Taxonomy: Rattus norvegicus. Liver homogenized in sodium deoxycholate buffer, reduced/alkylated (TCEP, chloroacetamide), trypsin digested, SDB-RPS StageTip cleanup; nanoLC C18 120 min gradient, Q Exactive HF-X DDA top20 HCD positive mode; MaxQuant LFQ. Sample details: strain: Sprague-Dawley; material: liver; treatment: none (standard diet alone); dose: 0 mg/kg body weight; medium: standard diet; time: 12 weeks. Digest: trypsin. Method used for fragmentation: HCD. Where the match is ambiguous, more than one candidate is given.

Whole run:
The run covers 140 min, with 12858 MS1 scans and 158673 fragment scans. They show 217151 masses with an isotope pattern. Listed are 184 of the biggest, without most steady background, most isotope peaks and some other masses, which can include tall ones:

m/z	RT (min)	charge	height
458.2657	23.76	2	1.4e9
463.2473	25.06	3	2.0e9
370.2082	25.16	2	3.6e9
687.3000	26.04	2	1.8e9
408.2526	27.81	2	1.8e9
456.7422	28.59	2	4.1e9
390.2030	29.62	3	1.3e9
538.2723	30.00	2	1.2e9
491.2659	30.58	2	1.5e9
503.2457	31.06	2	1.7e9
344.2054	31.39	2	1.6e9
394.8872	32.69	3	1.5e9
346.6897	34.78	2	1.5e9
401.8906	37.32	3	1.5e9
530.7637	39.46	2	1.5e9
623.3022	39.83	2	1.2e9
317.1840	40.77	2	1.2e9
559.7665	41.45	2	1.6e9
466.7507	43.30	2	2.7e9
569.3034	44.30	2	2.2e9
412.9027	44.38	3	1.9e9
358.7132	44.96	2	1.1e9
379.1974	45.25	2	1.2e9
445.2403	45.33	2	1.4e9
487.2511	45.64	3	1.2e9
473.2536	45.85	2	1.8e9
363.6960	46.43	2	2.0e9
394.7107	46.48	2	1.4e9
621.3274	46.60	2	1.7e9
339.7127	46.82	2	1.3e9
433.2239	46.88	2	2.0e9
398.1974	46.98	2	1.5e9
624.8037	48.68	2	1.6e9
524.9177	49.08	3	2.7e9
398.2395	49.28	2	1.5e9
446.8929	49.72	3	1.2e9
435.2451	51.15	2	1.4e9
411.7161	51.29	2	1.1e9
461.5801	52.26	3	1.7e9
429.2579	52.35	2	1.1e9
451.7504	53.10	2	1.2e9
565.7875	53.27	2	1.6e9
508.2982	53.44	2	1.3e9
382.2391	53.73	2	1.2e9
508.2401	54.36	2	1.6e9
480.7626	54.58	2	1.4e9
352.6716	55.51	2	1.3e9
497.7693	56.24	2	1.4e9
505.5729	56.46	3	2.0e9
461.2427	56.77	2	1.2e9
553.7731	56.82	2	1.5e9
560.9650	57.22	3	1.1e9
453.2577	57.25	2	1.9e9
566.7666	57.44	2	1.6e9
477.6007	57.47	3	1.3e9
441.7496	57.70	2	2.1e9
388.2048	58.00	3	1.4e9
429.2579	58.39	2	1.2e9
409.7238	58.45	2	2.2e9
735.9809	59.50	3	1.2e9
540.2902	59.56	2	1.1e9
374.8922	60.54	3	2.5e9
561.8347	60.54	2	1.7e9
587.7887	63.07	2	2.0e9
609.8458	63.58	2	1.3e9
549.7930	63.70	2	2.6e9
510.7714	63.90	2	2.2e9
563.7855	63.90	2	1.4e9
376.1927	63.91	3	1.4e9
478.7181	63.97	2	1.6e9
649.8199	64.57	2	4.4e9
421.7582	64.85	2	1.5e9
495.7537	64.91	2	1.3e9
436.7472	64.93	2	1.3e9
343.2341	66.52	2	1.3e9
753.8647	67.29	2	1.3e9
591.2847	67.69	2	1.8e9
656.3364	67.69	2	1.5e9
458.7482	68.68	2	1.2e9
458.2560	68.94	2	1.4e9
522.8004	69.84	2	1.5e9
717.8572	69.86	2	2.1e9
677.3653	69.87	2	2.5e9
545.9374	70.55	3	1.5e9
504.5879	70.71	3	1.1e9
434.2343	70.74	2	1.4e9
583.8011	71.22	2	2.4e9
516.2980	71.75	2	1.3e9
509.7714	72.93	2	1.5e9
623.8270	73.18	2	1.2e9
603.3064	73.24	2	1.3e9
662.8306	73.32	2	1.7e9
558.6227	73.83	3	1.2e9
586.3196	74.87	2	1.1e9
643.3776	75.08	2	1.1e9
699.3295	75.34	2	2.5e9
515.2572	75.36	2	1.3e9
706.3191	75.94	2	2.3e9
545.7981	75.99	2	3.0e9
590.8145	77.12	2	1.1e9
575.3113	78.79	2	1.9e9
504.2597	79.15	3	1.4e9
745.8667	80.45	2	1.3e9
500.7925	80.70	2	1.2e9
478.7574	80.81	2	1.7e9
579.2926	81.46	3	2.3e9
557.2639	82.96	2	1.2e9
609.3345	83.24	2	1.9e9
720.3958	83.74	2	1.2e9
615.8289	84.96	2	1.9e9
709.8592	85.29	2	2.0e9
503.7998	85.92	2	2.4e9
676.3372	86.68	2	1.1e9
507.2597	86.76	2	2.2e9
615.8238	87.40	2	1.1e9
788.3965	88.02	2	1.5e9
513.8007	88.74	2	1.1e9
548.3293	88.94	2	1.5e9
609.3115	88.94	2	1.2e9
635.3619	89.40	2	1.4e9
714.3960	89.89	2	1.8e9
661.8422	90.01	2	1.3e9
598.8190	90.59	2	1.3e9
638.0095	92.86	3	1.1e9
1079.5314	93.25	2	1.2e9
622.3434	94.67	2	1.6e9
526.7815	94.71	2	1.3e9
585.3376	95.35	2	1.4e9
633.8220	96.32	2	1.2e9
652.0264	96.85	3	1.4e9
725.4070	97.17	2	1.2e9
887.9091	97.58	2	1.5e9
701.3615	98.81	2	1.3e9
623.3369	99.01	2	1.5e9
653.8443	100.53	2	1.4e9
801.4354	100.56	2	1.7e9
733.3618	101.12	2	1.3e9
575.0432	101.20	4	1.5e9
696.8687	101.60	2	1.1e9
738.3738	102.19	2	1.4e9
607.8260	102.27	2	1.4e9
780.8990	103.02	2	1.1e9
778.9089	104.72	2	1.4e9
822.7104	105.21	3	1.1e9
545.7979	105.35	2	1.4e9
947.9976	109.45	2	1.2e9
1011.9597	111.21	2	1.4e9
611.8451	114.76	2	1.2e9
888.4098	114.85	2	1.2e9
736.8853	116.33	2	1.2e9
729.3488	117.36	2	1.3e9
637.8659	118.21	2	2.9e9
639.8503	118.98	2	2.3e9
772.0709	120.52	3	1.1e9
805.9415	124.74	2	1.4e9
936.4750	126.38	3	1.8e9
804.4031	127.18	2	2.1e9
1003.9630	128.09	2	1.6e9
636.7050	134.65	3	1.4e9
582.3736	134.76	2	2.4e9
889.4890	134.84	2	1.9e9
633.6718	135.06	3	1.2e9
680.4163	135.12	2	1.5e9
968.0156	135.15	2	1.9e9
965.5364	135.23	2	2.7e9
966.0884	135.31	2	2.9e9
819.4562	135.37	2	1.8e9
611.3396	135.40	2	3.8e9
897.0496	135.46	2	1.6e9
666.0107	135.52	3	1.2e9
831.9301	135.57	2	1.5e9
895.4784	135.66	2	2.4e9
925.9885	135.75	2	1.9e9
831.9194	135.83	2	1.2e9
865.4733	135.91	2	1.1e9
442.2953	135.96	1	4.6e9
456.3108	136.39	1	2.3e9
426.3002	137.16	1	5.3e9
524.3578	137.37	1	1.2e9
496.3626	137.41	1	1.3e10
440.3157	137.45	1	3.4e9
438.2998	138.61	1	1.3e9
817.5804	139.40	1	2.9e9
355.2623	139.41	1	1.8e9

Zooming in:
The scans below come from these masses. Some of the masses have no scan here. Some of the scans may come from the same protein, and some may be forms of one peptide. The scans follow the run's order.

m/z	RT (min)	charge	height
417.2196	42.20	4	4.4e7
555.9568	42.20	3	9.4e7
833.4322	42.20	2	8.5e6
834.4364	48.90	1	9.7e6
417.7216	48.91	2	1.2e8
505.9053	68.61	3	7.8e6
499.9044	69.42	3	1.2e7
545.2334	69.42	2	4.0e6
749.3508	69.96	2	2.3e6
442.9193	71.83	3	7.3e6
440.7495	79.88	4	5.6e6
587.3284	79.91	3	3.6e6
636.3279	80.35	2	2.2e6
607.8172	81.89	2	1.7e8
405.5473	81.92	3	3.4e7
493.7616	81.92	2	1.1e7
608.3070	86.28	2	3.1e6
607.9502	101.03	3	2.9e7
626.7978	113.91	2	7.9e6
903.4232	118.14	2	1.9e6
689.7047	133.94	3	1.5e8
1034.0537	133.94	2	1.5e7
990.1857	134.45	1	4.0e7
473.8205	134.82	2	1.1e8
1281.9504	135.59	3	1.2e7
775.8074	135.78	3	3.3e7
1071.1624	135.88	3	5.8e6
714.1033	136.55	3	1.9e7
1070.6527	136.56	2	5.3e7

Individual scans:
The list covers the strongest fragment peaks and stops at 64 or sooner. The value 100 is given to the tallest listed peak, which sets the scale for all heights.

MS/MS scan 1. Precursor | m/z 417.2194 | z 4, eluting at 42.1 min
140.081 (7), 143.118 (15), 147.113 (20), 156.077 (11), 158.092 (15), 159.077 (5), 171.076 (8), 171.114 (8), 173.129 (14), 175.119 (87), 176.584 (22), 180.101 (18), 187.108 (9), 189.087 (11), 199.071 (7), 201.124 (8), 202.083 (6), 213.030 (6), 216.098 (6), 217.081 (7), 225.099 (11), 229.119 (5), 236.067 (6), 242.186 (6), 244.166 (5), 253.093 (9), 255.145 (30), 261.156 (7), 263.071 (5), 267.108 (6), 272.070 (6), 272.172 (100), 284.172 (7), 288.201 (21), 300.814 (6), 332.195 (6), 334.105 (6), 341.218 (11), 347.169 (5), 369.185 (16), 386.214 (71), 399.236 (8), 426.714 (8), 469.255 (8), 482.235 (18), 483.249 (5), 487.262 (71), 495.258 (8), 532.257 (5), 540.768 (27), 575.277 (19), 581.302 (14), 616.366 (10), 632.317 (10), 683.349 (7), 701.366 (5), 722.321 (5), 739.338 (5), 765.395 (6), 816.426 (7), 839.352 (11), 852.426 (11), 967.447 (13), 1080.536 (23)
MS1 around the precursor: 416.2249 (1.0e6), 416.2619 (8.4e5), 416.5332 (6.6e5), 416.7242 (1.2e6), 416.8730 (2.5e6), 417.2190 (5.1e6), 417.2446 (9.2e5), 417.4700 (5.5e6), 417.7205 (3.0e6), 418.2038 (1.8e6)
Interpretation: IKEHQESLDVTNPR, very strong, 99%
Source protein: Cytochrome P450 2C6 (Cyp2c6, P05178)
Peak labels: {"y1-NH3": 158.092, "internal-SL-CO": 173.129, "y1": 175.119, "internal-ES-CO": 189.087, "internal-ES-H2O": 199.071, "internal-SL": 201.124, "internal-TN": 216.098, "internal-ES": 217.081, "internal-LD": 229.119, "b2": 242.186, "y2-NH3": 255.145, "internal-EH": 267.108, "y2": 272.172, "y3-NH3": 369.185, "y3": 386.214, "b7(2+)": 426.714, "y4-H2O": 469.255, "b8(2+)": 483.249, "y4": 487.262, "b9-NH3(2+)": 532.257, "b9(2+)": 540.768, "b10-H2O(2+)": 581.302, "b11-NH3(2+)": 632.317, "y6-H2O": 683.349, "y6": 701.366, "b6": 765.395, "b7": 852.426, "b9": 1080.536}

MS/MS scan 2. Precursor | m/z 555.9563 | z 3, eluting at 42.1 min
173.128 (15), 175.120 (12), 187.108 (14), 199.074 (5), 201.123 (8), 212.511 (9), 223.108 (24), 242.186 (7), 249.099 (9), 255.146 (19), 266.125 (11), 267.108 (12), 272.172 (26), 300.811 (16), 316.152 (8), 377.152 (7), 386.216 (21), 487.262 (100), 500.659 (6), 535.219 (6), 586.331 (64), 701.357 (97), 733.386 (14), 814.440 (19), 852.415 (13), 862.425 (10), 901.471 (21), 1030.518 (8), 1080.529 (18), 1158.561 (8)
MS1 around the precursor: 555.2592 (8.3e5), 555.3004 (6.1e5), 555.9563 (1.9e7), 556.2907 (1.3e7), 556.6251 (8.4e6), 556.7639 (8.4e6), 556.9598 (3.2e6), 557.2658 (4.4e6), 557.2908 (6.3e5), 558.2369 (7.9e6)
Same neutral mass as scan 1, in a different charge state and at about the same time. Recurring here: scan 1's b2, b7, b9, y1, y2, y3, y4 and y6.
Interpretation: IKEHQESLDVTNPR, very strong, 99%
Source protein: Cytochrome P450 2C6 (Cyp2c6, P05178)
Peak labels: {"internal-SL-CO": 173.128, "y1": 175.120, "internal-SL": 201.123, "b2": 242.186, "internal-EH-H2O": 249.099, "y2-NH3": 255.146, "internal-HQ": 266.125, "internal-EH": 267.108, "y2": 272.172, "internal-SLD": 316.152, "y3": 386.216, "y4": 487.262, "y5": 586.331, "y6": 701.357, "y7": 814.440, "b7": 852.415, "y8": 901.471, "y9": 1030.518, "b9": 1080.529, "y10": 1158.561}

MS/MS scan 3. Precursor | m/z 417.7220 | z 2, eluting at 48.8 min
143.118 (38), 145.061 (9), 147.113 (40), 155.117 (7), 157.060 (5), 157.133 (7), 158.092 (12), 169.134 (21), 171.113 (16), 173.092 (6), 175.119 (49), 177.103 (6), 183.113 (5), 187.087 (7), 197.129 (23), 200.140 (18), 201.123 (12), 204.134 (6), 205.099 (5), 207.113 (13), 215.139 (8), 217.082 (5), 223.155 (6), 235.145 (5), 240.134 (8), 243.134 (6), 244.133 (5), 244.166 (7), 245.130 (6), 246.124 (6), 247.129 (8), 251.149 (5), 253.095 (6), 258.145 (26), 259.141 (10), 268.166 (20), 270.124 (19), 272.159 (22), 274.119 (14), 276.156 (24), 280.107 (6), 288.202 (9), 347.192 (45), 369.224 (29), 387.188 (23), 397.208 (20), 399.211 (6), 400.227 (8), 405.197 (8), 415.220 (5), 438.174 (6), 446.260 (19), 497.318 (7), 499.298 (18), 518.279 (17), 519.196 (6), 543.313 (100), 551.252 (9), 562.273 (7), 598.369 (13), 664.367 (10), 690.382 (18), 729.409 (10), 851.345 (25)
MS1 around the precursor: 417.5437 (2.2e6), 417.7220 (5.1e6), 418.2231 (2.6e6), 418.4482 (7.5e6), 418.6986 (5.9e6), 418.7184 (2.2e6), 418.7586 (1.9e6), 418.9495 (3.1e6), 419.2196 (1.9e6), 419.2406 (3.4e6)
Interpretation: GSFPVAEK, very strong, 99%
Source protein: Cytochrome P450 2C6 (Cyp2c6, P05178)
Peak labels: {"b2": 145.061, "y1": 147.113, "y2-H2O": 258.145, "internal-PVA": 268.166, "y5(2+)": 272.159, "b3-H2O": 274.119, "y2": 276.156, "y3": 347.192, "internal-PVAE": 397.208, "y4": 446.260, "y5": 543.313, "y6": 690.382}

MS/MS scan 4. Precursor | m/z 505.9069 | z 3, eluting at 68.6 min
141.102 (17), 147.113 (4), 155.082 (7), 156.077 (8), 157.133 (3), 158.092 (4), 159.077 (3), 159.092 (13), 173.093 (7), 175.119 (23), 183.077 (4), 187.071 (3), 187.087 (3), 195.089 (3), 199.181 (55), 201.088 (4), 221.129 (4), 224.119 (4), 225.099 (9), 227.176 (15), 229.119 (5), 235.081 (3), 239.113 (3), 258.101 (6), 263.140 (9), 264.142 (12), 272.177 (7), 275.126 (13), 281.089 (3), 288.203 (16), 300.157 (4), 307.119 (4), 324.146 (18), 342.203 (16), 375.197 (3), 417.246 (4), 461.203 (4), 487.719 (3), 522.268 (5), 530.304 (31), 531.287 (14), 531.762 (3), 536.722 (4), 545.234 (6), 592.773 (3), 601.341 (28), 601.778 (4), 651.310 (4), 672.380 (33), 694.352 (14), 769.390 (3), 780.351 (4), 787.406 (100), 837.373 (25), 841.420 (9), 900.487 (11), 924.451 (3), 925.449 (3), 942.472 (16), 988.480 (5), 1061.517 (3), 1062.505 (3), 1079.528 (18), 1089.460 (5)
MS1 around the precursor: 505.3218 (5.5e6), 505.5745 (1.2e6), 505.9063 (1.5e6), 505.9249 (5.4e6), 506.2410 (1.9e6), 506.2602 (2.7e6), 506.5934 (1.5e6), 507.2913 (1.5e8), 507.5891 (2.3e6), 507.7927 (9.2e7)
Interpretation: EALIDHGEEFAER, very strong, 99%
Source protein: Cytochrome P450 2C6 (Cyp2c6, P05178)
Peak labels: {"y1-NH3": 158.092, "a2": 173.093, "y1": 175.119, "b2-H2O": 183.077, "b2": 201.088, "y3": 375.197, "y8(2+)": 487.719, "y4": 522.268, "y9-NH3(2+)": 536.722, "y9(2+)": 545.234, "y10-H2O(2+)": 592.773, "y10(2+)": 601.778, "y5": 651.310, "y6": 780.351, "y7": 837.373, "y9": 1089.460}

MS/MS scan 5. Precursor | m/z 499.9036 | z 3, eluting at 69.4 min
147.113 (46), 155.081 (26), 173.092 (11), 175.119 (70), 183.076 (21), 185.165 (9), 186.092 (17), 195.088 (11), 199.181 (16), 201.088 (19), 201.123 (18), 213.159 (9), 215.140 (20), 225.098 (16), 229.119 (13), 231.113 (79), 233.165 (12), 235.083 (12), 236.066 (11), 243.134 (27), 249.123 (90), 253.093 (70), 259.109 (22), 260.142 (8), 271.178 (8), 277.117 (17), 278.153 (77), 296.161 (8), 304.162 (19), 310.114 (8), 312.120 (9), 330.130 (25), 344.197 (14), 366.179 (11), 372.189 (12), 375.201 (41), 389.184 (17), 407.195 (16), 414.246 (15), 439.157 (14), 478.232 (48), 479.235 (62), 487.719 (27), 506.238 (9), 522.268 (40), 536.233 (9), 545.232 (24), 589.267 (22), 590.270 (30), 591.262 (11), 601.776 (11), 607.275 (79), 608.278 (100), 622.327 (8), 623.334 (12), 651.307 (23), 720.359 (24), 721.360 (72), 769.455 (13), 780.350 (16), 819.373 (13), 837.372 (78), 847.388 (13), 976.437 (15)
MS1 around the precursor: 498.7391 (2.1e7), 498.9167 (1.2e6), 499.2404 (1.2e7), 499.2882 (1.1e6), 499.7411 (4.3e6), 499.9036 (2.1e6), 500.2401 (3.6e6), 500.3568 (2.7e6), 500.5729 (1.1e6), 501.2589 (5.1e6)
Interpretation: [Glu->pyro-Glu]-EALIDHGEEFAER, weak, 45%
Source protein: Cytochrome P450 2C6 (Cyp2c6, P05178), if the peptide is right
Peak labels: {"a2": 155.081, "y1": 175.119, "b2": 183.076, "b3-H2O": 278.153, "b3": 296.161, "y2": 304.162, "internal-DHG": 310.114, "internal-IDH": 366.179, "y3": 375.201, "internal-DHGE": 439.157, "y8(2+)": 487.719, "y4": 522.268, "y9-H2O(2+)": 536.233, "y9(2+)": 545.232, "y10(2+)": 601.776, "y5": 651.307, "y6": 780.350, "y7-H2O": 819.373, "y7": 837.372, "b8": 847.388, "b9": 976.437}

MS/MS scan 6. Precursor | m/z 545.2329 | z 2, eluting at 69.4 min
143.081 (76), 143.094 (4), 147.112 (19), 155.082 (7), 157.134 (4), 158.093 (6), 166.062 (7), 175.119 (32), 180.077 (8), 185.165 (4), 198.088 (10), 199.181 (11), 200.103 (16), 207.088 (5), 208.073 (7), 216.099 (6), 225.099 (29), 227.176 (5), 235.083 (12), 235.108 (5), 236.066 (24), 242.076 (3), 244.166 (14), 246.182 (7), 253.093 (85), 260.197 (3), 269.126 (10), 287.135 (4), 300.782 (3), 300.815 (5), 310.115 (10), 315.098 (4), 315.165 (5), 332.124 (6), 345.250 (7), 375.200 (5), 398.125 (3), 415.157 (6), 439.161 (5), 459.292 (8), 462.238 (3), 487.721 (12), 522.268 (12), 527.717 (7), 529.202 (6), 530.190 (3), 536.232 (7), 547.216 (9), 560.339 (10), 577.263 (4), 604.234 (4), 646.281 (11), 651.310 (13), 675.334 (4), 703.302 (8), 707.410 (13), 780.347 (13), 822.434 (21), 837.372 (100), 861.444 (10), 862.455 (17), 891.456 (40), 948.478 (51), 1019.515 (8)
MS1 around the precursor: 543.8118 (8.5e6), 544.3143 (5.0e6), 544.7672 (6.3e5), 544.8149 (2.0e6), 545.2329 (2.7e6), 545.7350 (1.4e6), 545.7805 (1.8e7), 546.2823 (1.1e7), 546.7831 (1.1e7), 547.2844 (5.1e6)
Compared with scan 4, the neutral mass is about 426.25 Da lighter. Shared peaks include scan 4's y1, y3, y4, y5, y6, y7 and y8(2+).
Interpretation: DHGEEFAER, very strong, 99%
Source protein: Cytochrome P450 2C6 (Cyp2c6, P05178)
Peak labels: {"y1-NH3": 158.093, "y1": 175.119, "a2": 225.099, "b2-H2O": 235.083, "b2": 253.093, "y2-NH3": 287.135, "b3": 310.115, "y3": 375.200, "b4": 439.161, "y8(2+)": 487.721, "y4": 522.268, "precursor-H2O(2+)": 536.232, "y5": 651.310, "y6": 780.347, "y7": 837.372}

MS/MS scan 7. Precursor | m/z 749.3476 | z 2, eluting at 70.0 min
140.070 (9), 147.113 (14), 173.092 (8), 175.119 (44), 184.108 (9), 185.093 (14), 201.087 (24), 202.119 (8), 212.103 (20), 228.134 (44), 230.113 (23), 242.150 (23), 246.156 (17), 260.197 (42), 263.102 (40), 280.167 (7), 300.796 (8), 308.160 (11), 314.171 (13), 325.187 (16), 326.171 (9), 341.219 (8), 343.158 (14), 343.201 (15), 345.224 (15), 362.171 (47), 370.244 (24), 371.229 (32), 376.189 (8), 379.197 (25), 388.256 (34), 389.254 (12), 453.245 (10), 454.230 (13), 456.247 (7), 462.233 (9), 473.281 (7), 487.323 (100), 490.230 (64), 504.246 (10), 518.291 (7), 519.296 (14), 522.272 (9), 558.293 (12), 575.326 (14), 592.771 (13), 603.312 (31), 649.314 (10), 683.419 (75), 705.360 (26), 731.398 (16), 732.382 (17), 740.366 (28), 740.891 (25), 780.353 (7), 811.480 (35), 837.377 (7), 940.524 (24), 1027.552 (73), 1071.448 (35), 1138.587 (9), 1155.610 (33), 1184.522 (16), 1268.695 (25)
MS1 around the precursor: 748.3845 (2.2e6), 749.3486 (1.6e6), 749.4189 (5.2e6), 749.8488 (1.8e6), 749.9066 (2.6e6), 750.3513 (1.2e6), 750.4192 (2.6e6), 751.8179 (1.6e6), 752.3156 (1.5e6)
Interpretation: EALID[Dehydrated]HGEEFAER, weak, 40%
Source protein: Cytochrome P450 2C6 (Cyp2c6, P05178), if the peptide is right
Peak labels: {"a2": 173.092, "y1": 175.119, "b2": 201.087, "b3": 314.171, "y4": 522.272, "y10(2+)": 592.771, "y11(2+)": 649.314, "y6": 780.353, "y7": 837.377, "y9": 1071.448}

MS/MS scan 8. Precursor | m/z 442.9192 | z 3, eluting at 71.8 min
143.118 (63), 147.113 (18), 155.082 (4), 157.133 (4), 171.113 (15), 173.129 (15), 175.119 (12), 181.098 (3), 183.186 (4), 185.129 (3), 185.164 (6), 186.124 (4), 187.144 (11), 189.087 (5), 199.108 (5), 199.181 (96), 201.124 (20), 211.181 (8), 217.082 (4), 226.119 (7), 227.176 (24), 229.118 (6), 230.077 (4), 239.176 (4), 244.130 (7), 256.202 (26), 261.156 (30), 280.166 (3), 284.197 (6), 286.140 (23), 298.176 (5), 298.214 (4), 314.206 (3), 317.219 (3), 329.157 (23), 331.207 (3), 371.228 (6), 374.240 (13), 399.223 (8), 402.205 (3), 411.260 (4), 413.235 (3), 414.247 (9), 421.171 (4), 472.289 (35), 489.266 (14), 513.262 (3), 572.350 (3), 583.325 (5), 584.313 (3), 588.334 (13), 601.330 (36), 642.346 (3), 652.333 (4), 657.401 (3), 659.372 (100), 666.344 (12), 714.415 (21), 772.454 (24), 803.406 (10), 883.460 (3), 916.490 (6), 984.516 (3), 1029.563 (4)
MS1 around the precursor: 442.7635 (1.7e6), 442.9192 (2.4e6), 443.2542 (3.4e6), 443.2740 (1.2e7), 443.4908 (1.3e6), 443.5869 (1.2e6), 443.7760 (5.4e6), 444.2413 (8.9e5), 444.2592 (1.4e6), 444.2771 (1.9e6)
Interpretation: PTVILHGYEAVK, strong, 90%
Source protein: Cytochrome P450 2C6 (Cyp2c6, P05178)
Peak labels: {"y1": 147.113, "a2": 171.113, "b2-H2O": 181.098, "b2": 199.108, "b3-H2O": 280.166, "b3": 298.176, "y3": 317.219, "b6(2+)": 331.207, "y7(2+)": 402.205, "b4": 411.260, "y6": 666.344, "y7": 803.406, "y8": 916.490, "y9": 1029.563}

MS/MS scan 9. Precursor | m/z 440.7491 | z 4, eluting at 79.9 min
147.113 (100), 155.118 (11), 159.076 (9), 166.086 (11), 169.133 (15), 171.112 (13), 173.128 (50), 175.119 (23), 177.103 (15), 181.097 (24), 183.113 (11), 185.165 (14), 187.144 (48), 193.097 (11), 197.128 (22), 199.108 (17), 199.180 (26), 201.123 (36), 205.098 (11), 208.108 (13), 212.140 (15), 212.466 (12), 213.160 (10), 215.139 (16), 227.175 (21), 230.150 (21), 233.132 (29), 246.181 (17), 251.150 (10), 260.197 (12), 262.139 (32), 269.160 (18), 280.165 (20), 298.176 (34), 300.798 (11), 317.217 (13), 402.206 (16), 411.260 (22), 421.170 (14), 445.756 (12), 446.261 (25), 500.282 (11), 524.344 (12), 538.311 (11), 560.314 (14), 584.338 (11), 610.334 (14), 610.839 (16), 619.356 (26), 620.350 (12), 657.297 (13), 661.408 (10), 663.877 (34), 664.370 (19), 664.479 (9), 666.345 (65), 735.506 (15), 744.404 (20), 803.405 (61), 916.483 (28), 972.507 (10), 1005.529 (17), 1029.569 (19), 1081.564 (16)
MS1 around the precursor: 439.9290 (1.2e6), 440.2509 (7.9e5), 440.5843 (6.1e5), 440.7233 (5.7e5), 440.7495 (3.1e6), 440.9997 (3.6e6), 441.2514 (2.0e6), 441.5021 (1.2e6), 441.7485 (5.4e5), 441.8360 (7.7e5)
Compared with scan 8, this peptide measures about 433.23 Da heavier. The peaks in common include that scan's y1, y3, y6, y7, y7(2+), y8 and y9.
Interpretation: FGTKPTVILHGYEAVK, very strong, 99%
Source protein: Cytochrome P450 2C6 (Cyp2c6, P05178)
Peak labels: {"y1": 147.113, "a2": 177.103, "b2": 205.098, "y2": 246.181, "internal-PTV-H2O": 280.165, "internal-PTV": 298.176, "y3": 317.217, "y7(2+)": 402.206, "internal-PTVI": 411.260, "internal-GYEA": 421.170, "y4": 446.261, "internal-PTVIL": 524.344, "y15(3+)": 538.311, "y12(2+)": 663.877, "y6": 666.345, "y7": 803.405, "y8": 916.483, "y9": 1029.569}

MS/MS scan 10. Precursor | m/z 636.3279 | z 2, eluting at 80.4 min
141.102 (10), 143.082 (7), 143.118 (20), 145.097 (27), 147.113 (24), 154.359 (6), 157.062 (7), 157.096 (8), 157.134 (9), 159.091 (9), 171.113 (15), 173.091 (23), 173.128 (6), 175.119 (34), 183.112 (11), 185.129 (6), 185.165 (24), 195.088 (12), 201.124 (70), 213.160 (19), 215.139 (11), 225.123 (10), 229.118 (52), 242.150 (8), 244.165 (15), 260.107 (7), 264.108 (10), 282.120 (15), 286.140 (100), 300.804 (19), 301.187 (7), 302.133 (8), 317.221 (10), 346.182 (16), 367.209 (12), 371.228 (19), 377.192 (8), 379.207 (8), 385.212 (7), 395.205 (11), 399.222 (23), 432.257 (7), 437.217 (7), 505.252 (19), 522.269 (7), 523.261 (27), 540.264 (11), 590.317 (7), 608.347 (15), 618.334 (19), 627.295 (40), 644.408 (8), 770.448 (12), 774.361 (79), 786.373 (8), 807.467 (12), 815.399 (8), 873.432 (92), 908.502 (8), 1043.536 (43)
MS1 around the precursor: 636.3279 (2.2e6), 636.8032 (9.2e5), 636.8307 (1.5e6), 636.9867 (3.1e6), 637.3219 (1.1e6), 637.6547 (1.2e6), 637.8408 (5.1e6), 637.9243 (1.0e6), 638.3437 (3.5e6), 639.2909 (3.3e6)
Interpretation: DLGIVFSH[Carbamidomethyl]GNR, moderate, 75%
Source protein: Cytochrome P450 2C6 (Cyp2c6, P05178), if the peptide is right
Peak labels: {"internal-LG-CO": 143.118, "internal-LG": 171.113, "y1": 175.119, "internal-IV-CO": 185.165, "a2": 201.124, "internal-IV": 213.160, "b2": 229.118, "internal-SH[Carbamidomethyl]-H2O": 264.108, "internal-SH[Carbamidomethyl]": 282.120, "b3": 286.140, "y3": 346.182, "a4": 371.228, "b4": 399.222, "y7(2+)": 437.217, "y9(2+)": 522.269, "y4": 540.264, "y5": 627.295, "y6": 774.361, "y7": 873.432, "y9": 1043.536}

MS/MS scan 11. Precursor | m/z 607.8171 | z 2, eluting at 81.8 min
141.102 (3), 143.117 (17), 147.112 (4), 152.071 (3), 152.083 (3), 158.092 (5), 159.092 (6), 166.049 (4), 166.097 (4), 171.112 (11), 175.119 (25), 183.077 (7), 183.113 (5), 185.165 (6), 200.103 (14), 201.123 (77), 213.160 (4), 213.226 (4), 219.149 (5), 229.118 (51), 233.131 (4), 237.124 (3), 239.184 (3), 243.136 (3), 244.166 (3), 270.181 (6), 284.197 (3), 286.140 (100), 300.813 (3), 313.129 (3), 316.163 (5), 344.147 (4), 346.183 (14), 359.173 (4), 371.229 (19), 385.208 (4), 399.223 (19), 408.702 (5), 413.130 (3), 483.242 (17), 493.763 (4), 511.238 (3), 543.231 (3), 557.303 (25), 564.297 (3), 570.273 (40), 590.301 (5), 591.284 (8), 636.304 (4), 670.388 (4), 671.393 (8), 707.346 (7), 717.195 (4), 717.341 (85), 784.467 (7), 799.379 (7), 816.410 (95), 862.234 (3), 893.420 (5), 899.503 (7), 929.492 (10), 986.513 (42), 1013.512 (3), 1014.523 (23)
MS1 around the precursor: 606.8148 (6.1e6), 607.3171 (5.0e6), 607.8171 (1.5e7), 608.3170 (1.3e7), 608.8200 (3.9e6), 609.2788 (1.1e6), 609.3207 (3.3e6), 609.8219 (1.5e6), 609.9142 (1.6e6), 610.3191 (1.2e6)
Interpretation: DLGIVFSHGNR, very strong, 99%
Source protein: Cytochrome P450 2C6 (Cyp2c6, P05178)
Peak labels: {"internal-LG-CO": 143.117, "y1-NH3": 158.092, "internal-LG": 171.112, "y1": 175.119, "internal-IV-CO": 185.165, "a2": 201.123, "internal-IV": 213.160, "b2": 229.118, "internal-GIV": 270.181, "internal-LGI": 284.197, "b3": 286.140, "y3": 346.183, "y6(2+)": 359.173, "a4": 371.229, "b4": 399.223, "y4": 483.242, "y9(2+)": 493.763, "y5": 570.273, "y6": 717.341, "y7-NH3": 799.379, "y7": 816.410, "y8": 929.492, "y9": 986.513}

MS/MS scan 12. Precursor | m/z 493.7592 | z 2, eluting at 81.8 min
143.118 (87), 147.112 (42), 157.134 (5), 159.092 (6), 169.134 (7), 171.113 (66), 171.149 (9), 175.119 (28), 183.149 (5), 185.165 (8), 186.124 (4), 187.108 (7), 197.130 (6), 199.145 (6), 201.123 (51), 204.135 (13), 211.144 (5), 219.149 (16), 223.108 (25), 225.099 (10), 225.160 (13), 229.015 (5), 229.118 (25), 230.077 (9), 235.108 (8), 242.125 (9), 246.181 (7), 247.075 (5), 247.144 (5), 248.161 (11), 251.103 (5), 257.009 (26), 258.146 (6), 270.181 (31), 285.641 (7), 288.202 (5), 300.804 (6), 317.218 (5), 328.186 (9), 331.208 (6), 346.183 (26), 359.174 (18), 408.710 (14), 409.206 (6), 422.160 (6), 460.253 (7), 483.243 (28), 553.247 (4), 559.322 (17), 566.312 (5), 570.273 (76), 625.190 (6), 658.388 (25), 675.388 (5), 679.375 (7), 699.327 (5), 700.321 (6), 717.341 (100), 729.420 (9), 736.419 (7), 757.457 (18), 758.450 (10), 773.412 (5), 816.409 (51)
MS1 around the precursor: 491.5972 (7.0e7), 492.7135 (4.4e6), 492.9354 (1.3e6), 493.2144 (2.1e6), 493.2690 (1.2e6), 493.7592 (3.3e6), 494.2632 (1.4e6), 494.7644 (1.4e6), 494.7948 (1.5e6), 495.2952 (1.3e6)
Against scan 11, this peptide measures about 228.12 Da lighter. The two peak together, so the shorter may have broken off the longer in the ion source. Shared peaks include scan 11's y1, y3, y4, y5, y6, y6(2+) and y7. Moved by the same mass: scan 11's b4 to 171.113 (b2 here).
Interpretation: GIVFSHGNR, strong, 90%
Source protein: Cytochrome P450 2C6 (Cyp2c6, P05178)
Peak labels: {"a2": 143.118, "b2": 171.113, "y1": 175.119, "internal-VF-CO": 219.149, "internal-SH": 225.099, "internal-FS": 235.108, "y4(2+)": 242.125, "internal-VF": 247.144, "b3": 270.181, "y5(2+)": 285.641, "y3": 346.183, "y6(2+)": 359.174, "y7(2+)": 408.710, "y4": 483.243, "y5-NH3": 553.247, "y5": 570.273, "y6-H2O": 699.327, "y6-NH3": 700.321, "y6": 717.341, "y7": 816.409}

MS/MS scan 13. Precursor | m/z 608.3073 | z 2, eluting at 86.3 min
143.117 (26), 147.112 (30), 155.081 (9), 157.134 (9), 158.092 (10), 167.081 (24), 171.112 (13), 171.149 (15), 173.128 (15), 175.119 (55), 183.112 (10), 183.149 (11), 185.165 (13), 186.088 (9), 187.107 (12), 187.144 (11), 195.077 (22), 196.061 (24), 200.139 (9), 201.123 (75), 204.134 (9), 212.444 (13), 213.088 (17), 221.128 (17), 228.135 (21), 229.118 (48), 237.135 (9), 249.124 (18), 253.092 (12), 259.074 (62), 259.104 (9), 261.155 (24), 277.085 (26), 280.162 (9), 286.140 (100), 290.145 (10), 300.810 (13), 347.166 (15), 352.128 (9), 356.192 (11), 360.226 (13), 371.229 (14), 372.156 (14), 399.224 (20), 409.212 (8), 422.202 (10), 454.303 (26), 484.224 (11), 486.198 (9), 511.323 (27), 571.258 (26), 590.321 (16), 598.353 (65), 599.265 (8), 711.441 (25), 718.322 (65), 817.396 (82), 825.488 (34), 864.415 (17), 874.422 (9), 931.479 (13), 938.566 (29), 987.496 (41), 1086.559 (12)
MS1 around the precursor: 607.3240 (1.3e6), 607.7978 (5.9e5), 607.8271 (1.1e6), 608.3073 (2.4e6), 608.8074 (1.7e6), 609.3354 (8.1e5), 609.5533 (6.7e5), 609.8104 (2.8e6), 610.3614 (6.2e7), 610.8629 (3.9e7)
Relative to scan 11, the neutral mass is about 0.98 Da heavier. The peaks in common include scan 11's b2, b3, b4 and y1. Moved by the same mass: that scan's y3 to 347.166, y4 to 484.224, y5 to 571.258, y6 to 718.322, y7 to 817.396.
Interpretation: DLGIVFSHGN[Deamidated]R, very strong, 99%
Source protein: Cytochrome P450 2C6 (Cyp2c6, P05178)
Peak labels: {"y1-NH3": 158.092, "y1": 175.119, "a2": 201.123, "b2": 229.118, "b3": 286.140, "y2": 290.145, "y3": 347.166, "internal-IVF": 360.226, "a4": 371.229, "b4": 399.224, "y4": 484.224, "y5": 571.258, "y6": 718.322, "y7": 817.396, "y9": 987.496}

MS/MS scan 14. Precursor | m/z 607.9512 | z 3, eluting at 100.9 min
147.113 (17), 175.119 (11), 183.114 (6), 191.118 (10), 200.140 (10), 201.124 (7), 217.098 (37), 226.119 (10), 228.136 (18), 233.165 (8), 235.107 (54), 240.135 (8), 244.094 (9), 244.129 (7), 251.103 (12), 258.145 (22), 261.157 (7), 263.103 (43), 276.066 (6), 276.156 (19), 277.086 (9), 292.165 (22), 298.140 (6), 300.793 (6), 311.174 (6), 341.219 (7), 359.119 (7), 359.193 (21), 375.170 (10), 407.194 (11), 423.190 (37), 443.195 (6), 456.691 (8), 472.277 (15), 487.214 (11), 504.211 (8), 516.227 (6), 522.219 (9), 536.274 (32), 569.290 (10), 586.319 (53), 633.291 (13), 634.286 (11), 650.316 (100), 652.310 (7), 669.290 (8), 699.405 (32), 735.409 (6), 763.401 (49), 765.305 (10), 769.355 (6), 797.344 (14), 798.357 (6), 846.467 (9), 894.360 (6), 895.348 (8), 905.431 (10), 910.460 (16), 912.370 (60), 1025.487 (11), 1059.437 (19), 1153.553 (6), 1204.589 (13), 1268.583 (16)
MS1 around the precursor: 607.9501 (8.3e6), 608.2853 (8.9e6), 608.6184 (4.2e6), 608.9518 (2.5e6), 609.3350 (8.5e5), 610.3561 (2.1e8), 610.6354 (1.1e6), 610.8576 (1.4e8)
Interpretation: FDYKDQDFLNLM[Oxidation]EK, very strong, 99%
Source protein: Cytochrome P450 2C6 (Cyp2c6, P05178)
Peak labels: {"y1": 147.113, "internal-LN-CO": 200.140, "internal-LN": 228.136, "internal-FL-CO": 233.165, "a2": 235.107, "internal-DQ": 244.094, "internal-KD": 244.129, "y2-H2O": 258.145, "internal-FL": 261.157, "b2": 263.103, "y2": 276.156, "internal-M[Oxidation]E": 277.086, "internal-YK": 292.165, "internal-LNL": 341.219, "internal-DQD": 359.119, "y3-CH4SO": 359.193, "internal-NLM[Oxidation]": 375.170, "internal-DYK": 407.194, "y3": 423.190, "b7(2+)": 456.691, "y4-CH4SO": 472.277, "internal-KDQD": 487.214, "internal-NLM[Oxidation]E": 504.211, "internal-DYKD": 522.219, "y4": 536.274, "y5-CH4SO": 586.319, "y5-NH3": 633.291, "y5": 650.316, "b5": 669.290, "y6-CH4SO": 699.405, "y6": 763.401, "a6": 769.355, "b6": 797.344, "y7-CH4SO": 846.467, "b7-H2O": 894.360, "b7-NH3": 895.348, "y7": 910.460, "b7": 912.370, "y8": 1025.487, "b8": 1059.437, "y9": 1153.553, "y10-CH4SO": 1204.589, "y10": 1268.583}

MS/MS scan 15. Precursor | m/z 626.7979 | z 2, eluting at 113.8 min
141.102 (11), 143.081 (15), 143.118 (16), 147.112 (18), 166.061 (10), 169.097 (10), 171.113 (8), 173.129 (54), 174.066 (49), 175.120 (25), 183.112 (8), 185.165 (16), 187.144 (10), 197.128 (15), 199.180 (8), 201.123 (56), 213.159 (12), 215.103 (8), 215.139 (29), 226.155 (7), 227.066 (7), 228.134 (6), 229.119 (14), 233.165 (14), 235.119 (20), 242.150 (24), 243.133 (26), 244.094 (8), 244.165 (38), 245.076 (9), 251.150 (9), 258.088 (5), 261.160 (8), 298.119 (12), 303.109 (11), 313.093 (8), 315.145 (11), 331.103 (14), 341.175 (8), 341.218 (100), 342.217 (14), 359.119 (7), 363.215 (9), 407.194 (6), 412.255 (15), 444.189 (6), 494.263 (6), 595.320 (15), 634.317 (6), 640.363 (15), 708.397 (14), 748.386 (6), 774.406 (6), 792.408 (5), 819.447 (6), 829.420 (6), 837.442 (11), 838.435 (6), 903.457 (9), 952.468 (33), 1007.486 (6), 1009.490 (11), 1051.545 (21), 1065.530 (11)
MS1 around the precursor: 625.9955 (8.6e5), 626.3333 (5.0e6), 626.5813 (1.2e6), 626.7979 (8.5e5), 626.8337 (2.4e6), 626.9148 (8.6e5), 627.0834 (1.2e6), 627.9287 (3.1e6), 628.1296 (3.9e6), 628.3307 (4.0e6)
Interpretation: DQDFLNLMEK, moderate, 80%; else DENFLNLMEK, very weak, 5%
Source protein: Cytochrome P450 2C6 (Cyp2c6, P05178), if the peptide is right
Peak labels (top candidate): {"y1": 147.112, "b2-NH3": 227.066, "b2": 244.094, "b3": 359.119, "y3": 407.194, "y5": 634.317, "y8": 1009.490}

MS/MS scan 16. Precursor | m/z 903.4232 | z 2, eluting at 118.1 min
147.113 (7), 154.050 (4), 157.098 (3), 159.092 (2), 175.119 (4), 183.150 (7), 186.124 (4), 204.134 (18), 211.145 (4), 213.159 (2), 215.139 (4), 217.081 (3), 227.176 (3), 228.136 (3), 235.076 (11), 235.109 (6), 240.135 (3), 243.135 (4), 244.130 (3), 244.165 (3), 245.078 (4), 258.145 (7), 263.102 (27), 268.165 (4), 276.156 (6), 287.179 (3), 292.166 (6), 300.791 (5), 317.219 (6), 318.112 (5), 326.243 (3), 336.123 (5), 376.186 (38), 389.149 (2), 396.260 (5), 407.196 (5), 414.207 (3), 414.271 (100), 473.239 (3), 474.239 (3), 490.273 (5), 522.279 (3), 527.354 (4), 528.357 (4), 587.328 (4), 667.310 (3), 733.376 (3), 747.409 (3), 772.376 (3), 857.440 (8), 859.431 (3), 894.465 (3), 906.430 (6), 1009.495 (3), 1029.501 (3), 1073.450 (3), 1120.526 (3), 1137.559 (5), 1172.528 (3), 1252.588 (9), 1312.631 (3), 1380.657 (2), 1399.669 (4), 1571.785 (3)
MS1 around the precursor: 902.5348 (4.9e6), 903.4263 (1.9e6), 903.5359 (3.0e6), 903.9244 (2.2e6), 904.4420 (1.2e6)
Compared with scan 14, this peptide measures about 16.00 Da lighter. Recurring here: that scan's b2, y1 and y2. Shifted by that mass: scan 14's y3 to 407.196, y6 to 747.409, y7 to 894.465, y8 to 1009.495, y9 to 1137.559.
Interpretation: FDYKDQDFLNLMEK, strong, 95%
Source protein: Cytochrome P450 2C6 (Cyp2c6, P05178)
Peak labels: {"y1": 147.113, "a2": 235.109, "y2-H2O": 258.145, "b2": 263.102, "y2": 276.156, "internal-DFL": 376.186, "y3": 407.196, "y6": 747.409, "y12(2+)": 772.376, "y7": 894.465, "y8": 1009.495, "y9-NH3": 1120.526, "y9": 1137.559, "b9": 1172.528, "y10": 1252.588, "b11": 1399.669}

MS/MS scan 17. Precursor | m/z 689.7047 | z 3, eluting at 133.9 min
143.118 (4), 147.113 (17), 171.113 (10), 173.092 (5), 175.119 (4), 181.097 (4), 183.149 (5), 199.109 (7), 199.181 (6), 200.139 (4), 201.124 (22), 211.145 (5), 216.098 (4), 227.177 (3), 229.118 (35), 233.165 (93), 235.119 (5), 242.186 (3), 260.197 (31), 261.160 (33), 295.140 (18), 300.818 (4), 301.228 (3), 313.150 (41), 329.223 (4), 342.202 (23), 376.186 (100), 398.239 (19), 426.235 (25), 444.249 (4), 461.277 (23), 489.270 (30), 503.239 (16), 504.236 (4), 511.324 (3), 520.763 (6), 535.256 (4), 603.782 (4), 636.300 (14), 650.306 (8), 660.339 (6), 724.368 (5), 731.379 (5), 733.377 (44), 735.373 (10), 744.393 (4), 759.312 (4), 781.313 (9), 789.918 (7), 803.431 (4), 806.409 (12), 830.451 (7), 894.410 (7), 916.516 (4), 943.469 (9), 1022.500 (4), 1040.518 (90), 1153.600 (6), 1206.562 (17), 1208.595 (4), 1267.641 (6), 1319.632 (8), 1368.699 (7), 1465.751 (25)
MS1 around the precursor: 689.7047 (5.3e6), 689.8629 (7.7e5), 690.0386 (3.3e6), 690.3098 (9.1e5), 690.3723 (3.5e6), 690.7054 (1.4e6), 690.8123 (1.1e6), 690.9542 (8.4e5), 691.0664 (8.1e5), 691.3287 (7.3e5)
Interpretation: FIDLIPTNLPHAVTC[Carbamidomethyl]DIK, very strong, 99%
Source protein: Cytochrome P450 2C6 (Cyp2c6, P05178)
Peak labels: {"internal-AV-CO": 143.118, "y1": 147.113, "internal-AV": 171.113, "internal-PT-H2O": 181.097, "internal-IP-CO": 183.149, "internal-PT": 199.109, "internal-LI-CO": 199.181, "internal-VT": 201.124, "internal-IP": 211.145, "internal-TN": 216.098, "internal-LI": 227.177, "internal-ID": 229.118, "a2": 233.165, "internal-PH": 235.119, "y2-H2O": 242.186, "y2": 260.197, "b2": 261.160, "internal-PTN-H2O": 295.140, "internal-PTN": 313.150, "internal-IDL": 342.202, "b3": 376.186, "internal-IPTN": 426.235, "a4": 461.277, "b4": 489.270, "y9(2+)": 520.763, "y4": 535.256, "y5": 636.300, "y13-H2O(2+)": 724.368, "y13(2+)": 733.377, "y6": 735.373, "y14(2+)": 789.918, "y7": 806.409, "y8": 943.469, "y9-H2O": 1022.500, "y9": 1040.518, "y10": 1153.600, "y11": 1267.641, "y12": 1368.699, "y13": 1465.751}

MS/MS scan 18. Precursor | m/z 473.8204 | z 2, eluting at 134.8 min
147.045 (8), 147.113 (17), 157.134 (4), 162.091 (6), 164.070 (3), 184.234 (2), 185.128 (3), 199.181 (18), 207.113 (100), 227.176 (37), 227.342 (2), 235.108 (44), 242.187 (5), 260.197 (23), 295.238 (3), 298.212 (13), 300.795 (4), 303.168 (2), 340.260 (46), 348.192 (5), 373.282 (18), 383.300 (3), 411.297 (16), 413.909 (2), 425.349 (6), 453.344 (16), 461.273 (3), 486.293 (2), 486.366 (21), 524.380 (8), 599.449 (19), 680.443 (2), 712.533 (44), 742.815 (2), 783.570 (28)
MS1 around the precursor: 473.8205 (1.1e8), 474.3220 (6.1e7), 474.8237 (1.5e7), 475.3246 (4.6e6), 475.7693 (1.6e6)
Interpretation: YALLLLLK, very strong, 98%
Source protein: Cytochrome P450 2C6 (Cyp2c6, P05178)
Peak labels: {"y1": 147.113, "internal-AL-CO": 157.134, "internal-AL": 185.128, "internal-LL-CO": 199.181, "a2": 207.113, "internal-LL": 227.176, "b2": 235.108, "y2-H2O": 242.187, "y2": 260.197, "internal-ALL": 298.212, "internal-LLL": 340.260, "b3": 348.192, "y3": 373.282, "internal-ALLL": 411.297, "internal-LLLL": 453.344, "b4": 461.273, "y4": 486.366, "y5": 599.449, "y6": 712.533, "y7": 783.570}

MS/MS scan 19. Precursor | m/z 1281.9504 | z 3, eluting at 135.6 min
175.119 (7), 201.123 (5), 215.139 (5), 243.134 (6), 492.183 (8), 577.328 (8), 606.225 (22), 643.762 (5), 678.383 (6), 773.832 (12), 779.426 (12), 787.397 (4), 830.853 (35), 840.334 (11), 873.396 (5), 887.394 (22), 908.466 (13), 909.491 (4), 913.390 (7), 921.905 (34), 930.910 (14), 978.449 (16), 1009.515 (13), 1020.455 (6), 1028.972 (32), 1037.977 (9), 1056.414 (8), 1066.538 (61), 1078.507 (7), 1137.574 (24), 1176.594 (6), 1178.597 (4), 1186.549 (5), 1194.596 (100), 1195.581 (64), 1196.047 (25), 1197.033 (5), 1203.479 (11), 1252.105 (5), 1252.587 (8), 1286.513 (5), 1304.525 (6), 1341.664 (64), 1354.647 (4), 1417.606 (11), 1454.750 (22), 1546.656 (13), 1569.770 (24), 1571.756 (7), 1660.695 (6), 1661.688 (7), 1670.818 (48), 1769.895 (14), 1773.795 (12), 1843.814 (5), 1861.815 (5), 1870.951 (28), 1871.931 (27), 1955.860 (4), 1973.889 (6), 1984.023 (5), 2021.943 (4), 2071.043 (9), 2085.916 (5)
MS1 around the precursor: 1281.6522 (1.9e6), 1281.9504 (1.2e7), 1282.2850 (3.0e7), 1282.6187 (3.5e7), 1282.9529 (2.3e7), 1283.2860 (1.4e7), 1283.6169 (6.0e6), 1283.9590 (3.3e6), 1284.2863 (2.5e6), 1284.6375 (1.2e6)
Interpretation: [Gln->pyro-Glu]-QENHNPHSEFTLENLSITVTDLFGAGTETTSTTLR, very strong, 99%
Source protein: Cytochrome P450 2C6 (Cyp2c6, P05178)
Peak labels: {"y1": 175.119, "internal-LS": 201.123, "internal-TL": 215.139, "internal-LE": 243.134, "b4": 492.183, "y5": 577.328, "b5": 606.225, "b11-H2O(2+)": 643.762, "y6": 678.383, "b13(2+)": 773.832, "y7": 779.426, "b14(2+)": 830.853, "b7": 840.334, "b15(2+)": 887.394, "y8": 908.466, "b16-H2O(2+)": 921.905, "b16(2+)": 930.910, "b17-H2O(2+)": 978.449, "y9": 1009.515, "b18-H2O(2+)": 1028.972, "b18(2+)": 1037.977, "b9": 1056.414, "y10": 1066.538, "b19-H2O(2+)": 1078.507, "y11": 1137.574, "y12-H2O": 1176.594, "b21-H2O(2+)": 1186.549, "y12": 1194.596, "b10": 1203.479, "b11-H2O": 1286.513, "b11": 1304.525, "y13": 1341.664, "b12": 1417.606, "y14": 1454.750, "b13": 1546.656, "y15": 1569.770, "b14": 1660.695, "b14+i": 1661.688, "y16": 1670.818, "y17": 1769.895, "b15": 1773.795, "y18": 1870.951, "b17": 1973.889, "y19": 1984.023, "y20": 2071.043}

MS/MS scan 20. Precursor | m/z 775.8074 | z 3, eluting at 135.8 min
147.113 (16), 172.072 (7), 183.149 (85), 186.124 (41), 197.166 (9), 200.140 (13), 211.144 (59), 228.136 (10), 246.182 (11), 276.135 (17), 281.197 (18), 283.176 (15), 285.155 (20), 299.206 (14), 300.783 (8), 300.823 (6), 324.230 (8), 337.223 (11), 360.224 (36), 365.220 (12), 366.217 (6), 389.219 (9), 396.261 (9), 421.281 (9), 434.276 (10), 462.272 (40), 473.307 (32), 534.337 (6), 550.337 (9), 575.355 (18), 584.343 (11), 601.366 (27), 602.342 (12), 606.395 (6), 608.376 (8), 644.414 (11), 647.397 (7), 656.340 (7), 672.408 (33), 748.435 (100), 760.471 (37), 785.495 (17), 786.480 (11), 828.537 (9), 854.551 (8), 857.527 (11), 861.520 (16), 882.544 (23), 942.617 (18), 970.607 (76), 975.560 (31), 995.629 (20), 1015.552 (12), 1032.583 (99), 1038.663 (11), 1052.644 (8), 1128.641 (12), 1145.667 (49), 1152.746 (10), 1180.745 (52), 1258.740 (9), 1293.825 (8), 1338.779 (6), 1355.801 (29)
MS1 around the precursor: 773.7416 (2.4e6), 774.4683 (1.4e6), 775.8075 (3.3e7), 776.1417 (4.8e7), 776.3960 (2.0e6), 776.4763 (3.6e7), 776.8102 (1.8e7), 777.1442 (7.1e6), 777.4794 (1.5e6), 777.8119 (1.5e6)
Interpretation: GKLPPGPIPLPIIGNIFQLNVK, very strong, 99%
Source protein: Cytochrome P450 2C6 (Cyp2c6, P05178)
Peak labels: {"y1": 147.113, "internal-GN": 172.072, "internal-LP-CO": 183.149, "b2": 186.124, "internal-NI-CO": 200.140, "internal-LP": 211.144, "internal-NI": 228.136, "y2": 246.182, "internal-FQ": 276.135, "b3-H2O": 281.197, "internal-IGN": 285.155, "b3": 299.206, "internal-IPL": 324.230, "y3": 360.224, "internal-LPPG": 365.220, "internal-IFQ": 389.219, "b4": 396.261, "internal-PIPL": 421.281, "internal-PPGPI": 462.272, "y4": 473.307, "b11(2+)": 534.337, "b6": 550.337, "internal-PGPIPL": 575.355, "y5-NH3": 584.343, "y5": 601.366, "internal-PIIGNI": 608.376, "y6": 748.435, "b8": 760.471, "b9": 857.527, "y7": 861.520, "a10": 942.617, "b10": 970.607, "y8": 975.560, "y9-NH3": 1015.552, "y9": 1032.583, "y10-NH3": 1128.641, "y10": 1145.667, "a12": 1152.746, "b12": 1180.745, "y11": 1258.740, "b13": 1293.825, "y12-NH3": 1338.779, "y12": 1355.801}

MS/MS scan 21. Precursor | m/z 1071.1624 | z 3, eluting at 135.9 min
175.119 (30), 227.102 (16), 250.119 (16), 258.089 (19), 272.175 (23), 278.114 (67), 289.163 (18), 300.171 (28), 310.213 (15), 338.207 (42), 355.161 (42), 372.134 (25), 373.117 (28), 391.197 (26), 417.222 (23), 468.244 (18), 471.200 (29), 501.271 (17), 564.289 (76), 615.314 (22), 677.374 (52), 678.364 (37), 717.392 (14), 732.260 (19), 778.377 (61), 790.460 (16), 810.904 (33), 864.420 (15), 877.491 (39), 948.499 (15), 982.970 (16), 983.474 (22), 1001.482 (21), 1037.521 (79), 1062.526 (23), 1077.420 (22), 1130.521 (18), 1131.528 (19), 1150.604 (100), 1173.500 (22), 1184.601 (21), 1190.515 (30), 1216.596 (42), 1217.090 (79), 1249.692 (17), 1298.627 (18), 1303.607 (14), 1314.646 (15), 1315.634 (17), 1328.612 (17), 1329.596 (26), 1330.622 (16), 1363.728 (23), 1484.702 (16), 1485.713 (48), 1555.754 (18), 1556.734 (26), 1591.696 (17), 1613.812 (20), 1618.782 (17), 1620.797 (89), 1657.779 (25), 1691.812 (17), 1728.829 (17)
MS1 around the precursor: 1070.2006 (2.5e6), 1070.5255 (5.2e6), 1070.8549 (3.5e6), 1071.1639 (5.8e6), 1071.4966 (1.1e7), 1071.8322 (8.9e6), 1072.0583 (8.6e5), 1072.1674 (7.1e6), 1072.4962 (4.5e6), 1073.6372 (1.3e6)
Interpretation: TNGSPC[Carbamidomethyl]DPTFILGC[Carbamidomethyl]APC[Carbamidomethyl]NVIC[Carbamidomethyl]SIIFQNR, very strong, 99%
Source protein: Cytochrome P450 2C6 (Cyp2c6, P05178)
Peak labels: {"y1": 175.119, "y2": 289.163, "internal-PC[Carbamidomethyl]N": 372.134, "internal-PC[Carbamidomethyl]D": 373.117, "y3": 417.222, "internal-PC[Carbamidomethyl]NV": 471.200, "y4": 564.289, "y5": 677.374, "b7": 732.260, "y6": 790.460, "y13(2+)": 810.904, "y7": 877.491, "y8": 1037.521, "b10": 1077.420, "y9": 1150.604, "b11-NH3": 1173.500, "b11": 1190.515, "b12": 1303.607, "y11": 1363.728, "b15": 1591.696, "y13": 1620.797}

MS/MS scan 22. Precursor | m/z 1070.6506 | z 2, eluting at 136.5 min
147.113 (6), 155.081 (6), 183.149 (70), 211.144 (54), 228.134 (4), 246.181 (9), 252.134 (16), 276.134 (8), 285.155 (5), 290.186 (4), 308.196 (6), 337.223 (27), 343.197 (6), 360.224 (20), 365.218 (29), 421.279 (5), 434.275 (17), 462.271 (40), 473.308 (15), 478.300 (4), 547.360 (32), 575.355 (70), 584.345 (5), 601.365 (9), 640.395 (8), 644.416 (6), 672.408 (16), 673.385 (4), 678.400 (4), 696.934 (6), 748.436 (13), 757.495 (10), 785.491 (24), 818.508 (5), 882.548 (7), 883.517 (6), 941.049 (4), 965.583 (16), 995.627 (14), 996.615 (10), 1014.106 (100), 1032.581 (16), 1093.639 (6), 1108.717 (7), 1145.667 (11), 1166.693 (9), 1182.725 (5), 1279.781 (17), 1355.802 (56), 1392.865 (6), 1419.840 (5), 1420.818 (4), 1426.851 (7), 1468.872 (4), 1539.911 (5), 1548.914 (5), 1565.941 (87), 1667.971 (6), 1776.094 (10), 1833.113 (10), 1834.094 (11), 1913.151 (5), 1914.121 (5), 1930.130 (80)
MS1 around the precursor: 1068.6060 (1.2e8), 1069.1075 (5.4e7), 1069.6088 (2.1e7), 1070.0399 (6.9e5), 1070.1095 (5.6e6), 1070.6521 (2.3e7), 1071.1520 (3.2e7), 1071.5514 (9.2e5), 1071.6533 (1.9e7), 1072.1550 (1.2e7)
Compared with scan 20, this peptide measures about 185.11 Da lighter. Recurring here: scan 20's y2, y3, y4, y5, y6, y9, y10 and y12. Moved by the same mass: scan 20's b4 to 211.144 (b2 here), b6 to 365.218 (b4 here), b8 to 575.355 (b6 here), b9 to 672.408 (b7 here), b10 to 785.491 (b8 here).
Interpretation: LPPGPIPLPIIGNIFQLNVK, very strong, 99%
Source protein: Cytochrome P450 2C6 (Cyp2c6, P05178)
Peak labels: {"y1": 147.113, "internal-PG": 155.081, "a2": 183.149, "b2": 211.144, "internal-NI": 228.134, "y2": 246.181, "internal-PPG": 252.134, "internal-FQ": 276.134, "internal-IGN": 285.155, "b3-H2O": 290.186, "b3": 308.196, "a4": 337.223, "y3-NH3": 343.197, "y3": 360.224, "b4": 365.218, "internal-PIPL": 421.279, "a5": 434.275, "b5": 462.271, "y4": 473.308, "a6": 547.360, "b6": 575.355, "y5-NH3": 584.345, "y5": 601.365, "a7": 644.416, "b7": 672.408, "y12(2+)": 678.400, "y6": 748.436, "a8": 757.495, "b8": 785.491, "b9": 882.548, "y18(2+)": 965.583, "b10": 995.627, "y19(2+)": 1014.106, "y9": 1032.581, "b11": 1108.717, "y10": 1145.667, "b13": 1279.781, "y12": 1355.802, "b14": 1392.865, "y13": 1468.872, "y14-NH3": 1548.914, "y14": 1565.941, "b16": 1667.971, "y16": 1776.094, "y17": 1833.113, "y18": 1930.130}

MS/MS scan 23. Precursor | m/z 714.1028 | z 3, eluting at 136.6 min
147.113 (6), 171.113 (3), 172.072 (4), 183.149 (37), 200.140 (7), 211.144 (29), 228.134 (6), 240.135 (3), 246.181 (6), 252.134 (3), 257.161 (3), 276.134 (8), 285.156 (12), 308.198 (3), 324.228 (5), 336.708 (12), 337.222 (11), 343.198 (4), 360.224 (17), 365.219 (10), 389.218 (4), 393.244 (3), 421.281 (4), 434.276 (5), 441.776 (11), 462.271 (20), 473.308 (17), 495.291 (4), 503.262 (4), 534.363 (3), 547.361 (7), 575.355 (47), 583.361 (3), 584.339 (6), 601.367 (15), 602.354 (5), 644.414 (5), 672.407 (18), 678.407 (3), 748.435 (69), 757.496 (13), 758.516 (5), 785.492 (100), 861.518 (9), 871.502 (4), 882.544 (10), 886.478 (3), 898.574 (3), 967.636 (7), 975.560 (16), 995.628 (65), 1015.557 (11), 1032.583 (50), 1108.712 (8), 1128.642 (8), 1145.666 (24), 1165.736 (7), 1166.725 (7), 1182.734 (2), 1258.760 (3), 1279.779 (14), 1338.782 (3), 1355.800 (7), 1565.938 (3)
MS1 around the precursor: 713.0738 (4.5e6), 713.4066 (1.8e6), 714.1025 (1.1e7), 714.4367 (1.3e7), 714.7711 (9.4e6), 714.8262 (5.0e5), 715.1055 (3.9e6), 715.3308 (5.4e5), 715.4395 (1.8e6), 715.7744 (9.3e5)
The same neutral mass as scan 22, in a different charge state and at about the same time. Recurring here: scan 22's y4, y5, y6, y9, y10, y12, y12(2+) and y14.
Interpretation: LPPGPIPLPIIGNIFQLNVK, strong, 85%; else PLPGPIPLPIIGNIFQLNVK, very weak, 15%
Source protein: Cytochrome P450 2C6 (Cyp2c6, P05178)
Peak labels (top candidate): {"y1": 147.113, "internal-IG": 171.113, "internal-GN": 172.072, "a2": 183.149, "internal-NI-CO": 200.140, "b2": 211.144, "internal-NI": 228.134, "y2": 246.181, "internal-PPG": 252.134, "internal-FQ": 276.134, "internal-IGN": 285.156, "b3": 308.198, "internal-IPL": 324.228, "a4": 337.222, "y3-NH3": 343.198, "y3": 360.224, "b4": 365.219, "internal-IFQ": 389.218, "internal-PIPL": 421.281, "a5": 434.276, "b5": 462.271, "y4": 473.308, "internal-PIIGN": 495.291, "internal-NIFQ": 503.262, "internal-PLPII": 534.363, "a6": 547.361, "b6": 575.355, "y5-NH3": 584.339, "y5": 601.367, "a7": 644.414, "b7": 672.407, "y12(2+)": 678.407, "y6": 748.435, "a8": 757.496, "b8": 785.492, "y7": 861.518, "b9": 882.544, "a10": 967.636, "y8": 975.560, "b10": 995.628, "y9-NH3": 1015.557, "y9": 1032.583, "b11": 1108.712, "y10-NH3": 1128.642, "y10": 1145.666, "b12": 1165.736, "y11": 1258.760, "b13": 1279.779, "y12-NH3": 1338.782, "y12": 1355.800, "y14": 1565.938}

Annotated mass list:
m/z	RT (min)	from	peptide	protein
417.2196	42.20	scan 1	IKEHQESLDVTNPR	Cyp2c6
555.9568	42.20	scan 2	IKEHQESLDVTNPR	Cyp2c6
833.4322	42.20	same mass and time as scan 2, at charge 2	IKEHQESLDVTNPR	Cyp2c6
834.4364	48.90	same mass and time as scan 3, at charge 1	GSFPVAEK	Cyp2c6
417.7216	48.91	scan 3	GSFPVAEK	Cyp2c6
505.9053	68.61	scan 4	EALIDHGEEFAER	Cyp2c6
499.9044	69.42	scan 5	[Glu->pyro-Glu]-EALIDHGEEFAER (only a guess)	Cyp2c6, if the peptide is right
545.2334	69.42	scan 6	DHGEEFAER	Cyp2c6
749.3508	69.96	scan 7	EALID[Dehydrated]HGEEFAER (only a guess)	Cyp2c6, if the peptide is right
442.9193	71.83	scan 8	PTVILHGYEAVK	Cyp2c6
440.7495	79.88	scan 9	FGTKPTVILHGYEAVK	Cyp2c6
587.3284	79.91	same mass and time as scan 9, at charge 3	FGTKPTVILHGYEAVK	Cyp2c6
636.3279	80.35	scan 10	DLGIVFSH[Carbamidomethyl]GNR (uncertain)	Cyp2c6, if the peptide is right
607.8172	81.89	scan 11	DLGIVFSHGNR	Cyp2c6
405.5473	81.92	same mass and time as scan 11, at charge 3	DLGIVFSHGNR	Cyp2c6
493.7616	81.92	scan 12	GIVFSHGNR	Cyp2c6
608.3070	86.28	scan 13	DLGIVFSHGN[Deamidated]R	Cyp2c6
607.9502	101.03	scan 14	FDYKDQDFLNLM[Oxidation]EK	Cyp2c6
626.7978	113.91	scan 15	DQDFLNLMEK (uncertain)	Cyp2c6, if the peptide is right
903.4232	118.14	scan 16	FDYKDQDFLNLMEK	Cyp2c6
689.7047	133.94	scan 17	FIDLIPTNLPHAVTC[Carbamidomethyl]DIK	Cyp2c6
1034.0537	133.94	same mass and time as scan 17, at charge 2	FIDLIPTNLPHAVTC[Carbamidomethyl]DIK	Cyp2c6
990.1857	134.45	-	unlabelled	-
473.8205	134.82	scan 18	YALLLLLK	Cyp2c6
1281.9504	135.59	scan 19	[Gln->pyro-Glu]-QENHNPHSEFTLENLSITVTDLFGAGTETTSTTLR	Cyp2c6
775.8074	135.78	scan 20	GKLPPGPIPLPIIGNIFQLNVK	Cyp2c6
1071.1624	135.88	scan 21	TNGSPC[Carbamidomethyl]DPTFILGC[Carbamidomethyl]APC[Carbamidomethyl]NVIC[Carbamidomethyl]SIIFQNR	Cyp2c6
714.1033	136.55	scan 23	LPPGPIPLPIIGNIFQLNVK	Cyp2c6
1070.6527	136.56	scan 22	LPPGPIPLPIIGNIFQLNVK	Cyp2c6

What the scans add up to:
- Scans 1, 2, 3, 4, 6, 8, 9, 11, 12, 13, 14, 16, 17, 18, 19, 20, 21, 22 and 23: 15 peptides of Cytochrome P450 2C6 (Cyp2c6, P05178). These scans cover residues 27-48, 69-105, 109-119, 159-200, 248-261, 273-315 and 358-375 of its 490 residues. Scans 5, 7, 10 and 15 may belong here too.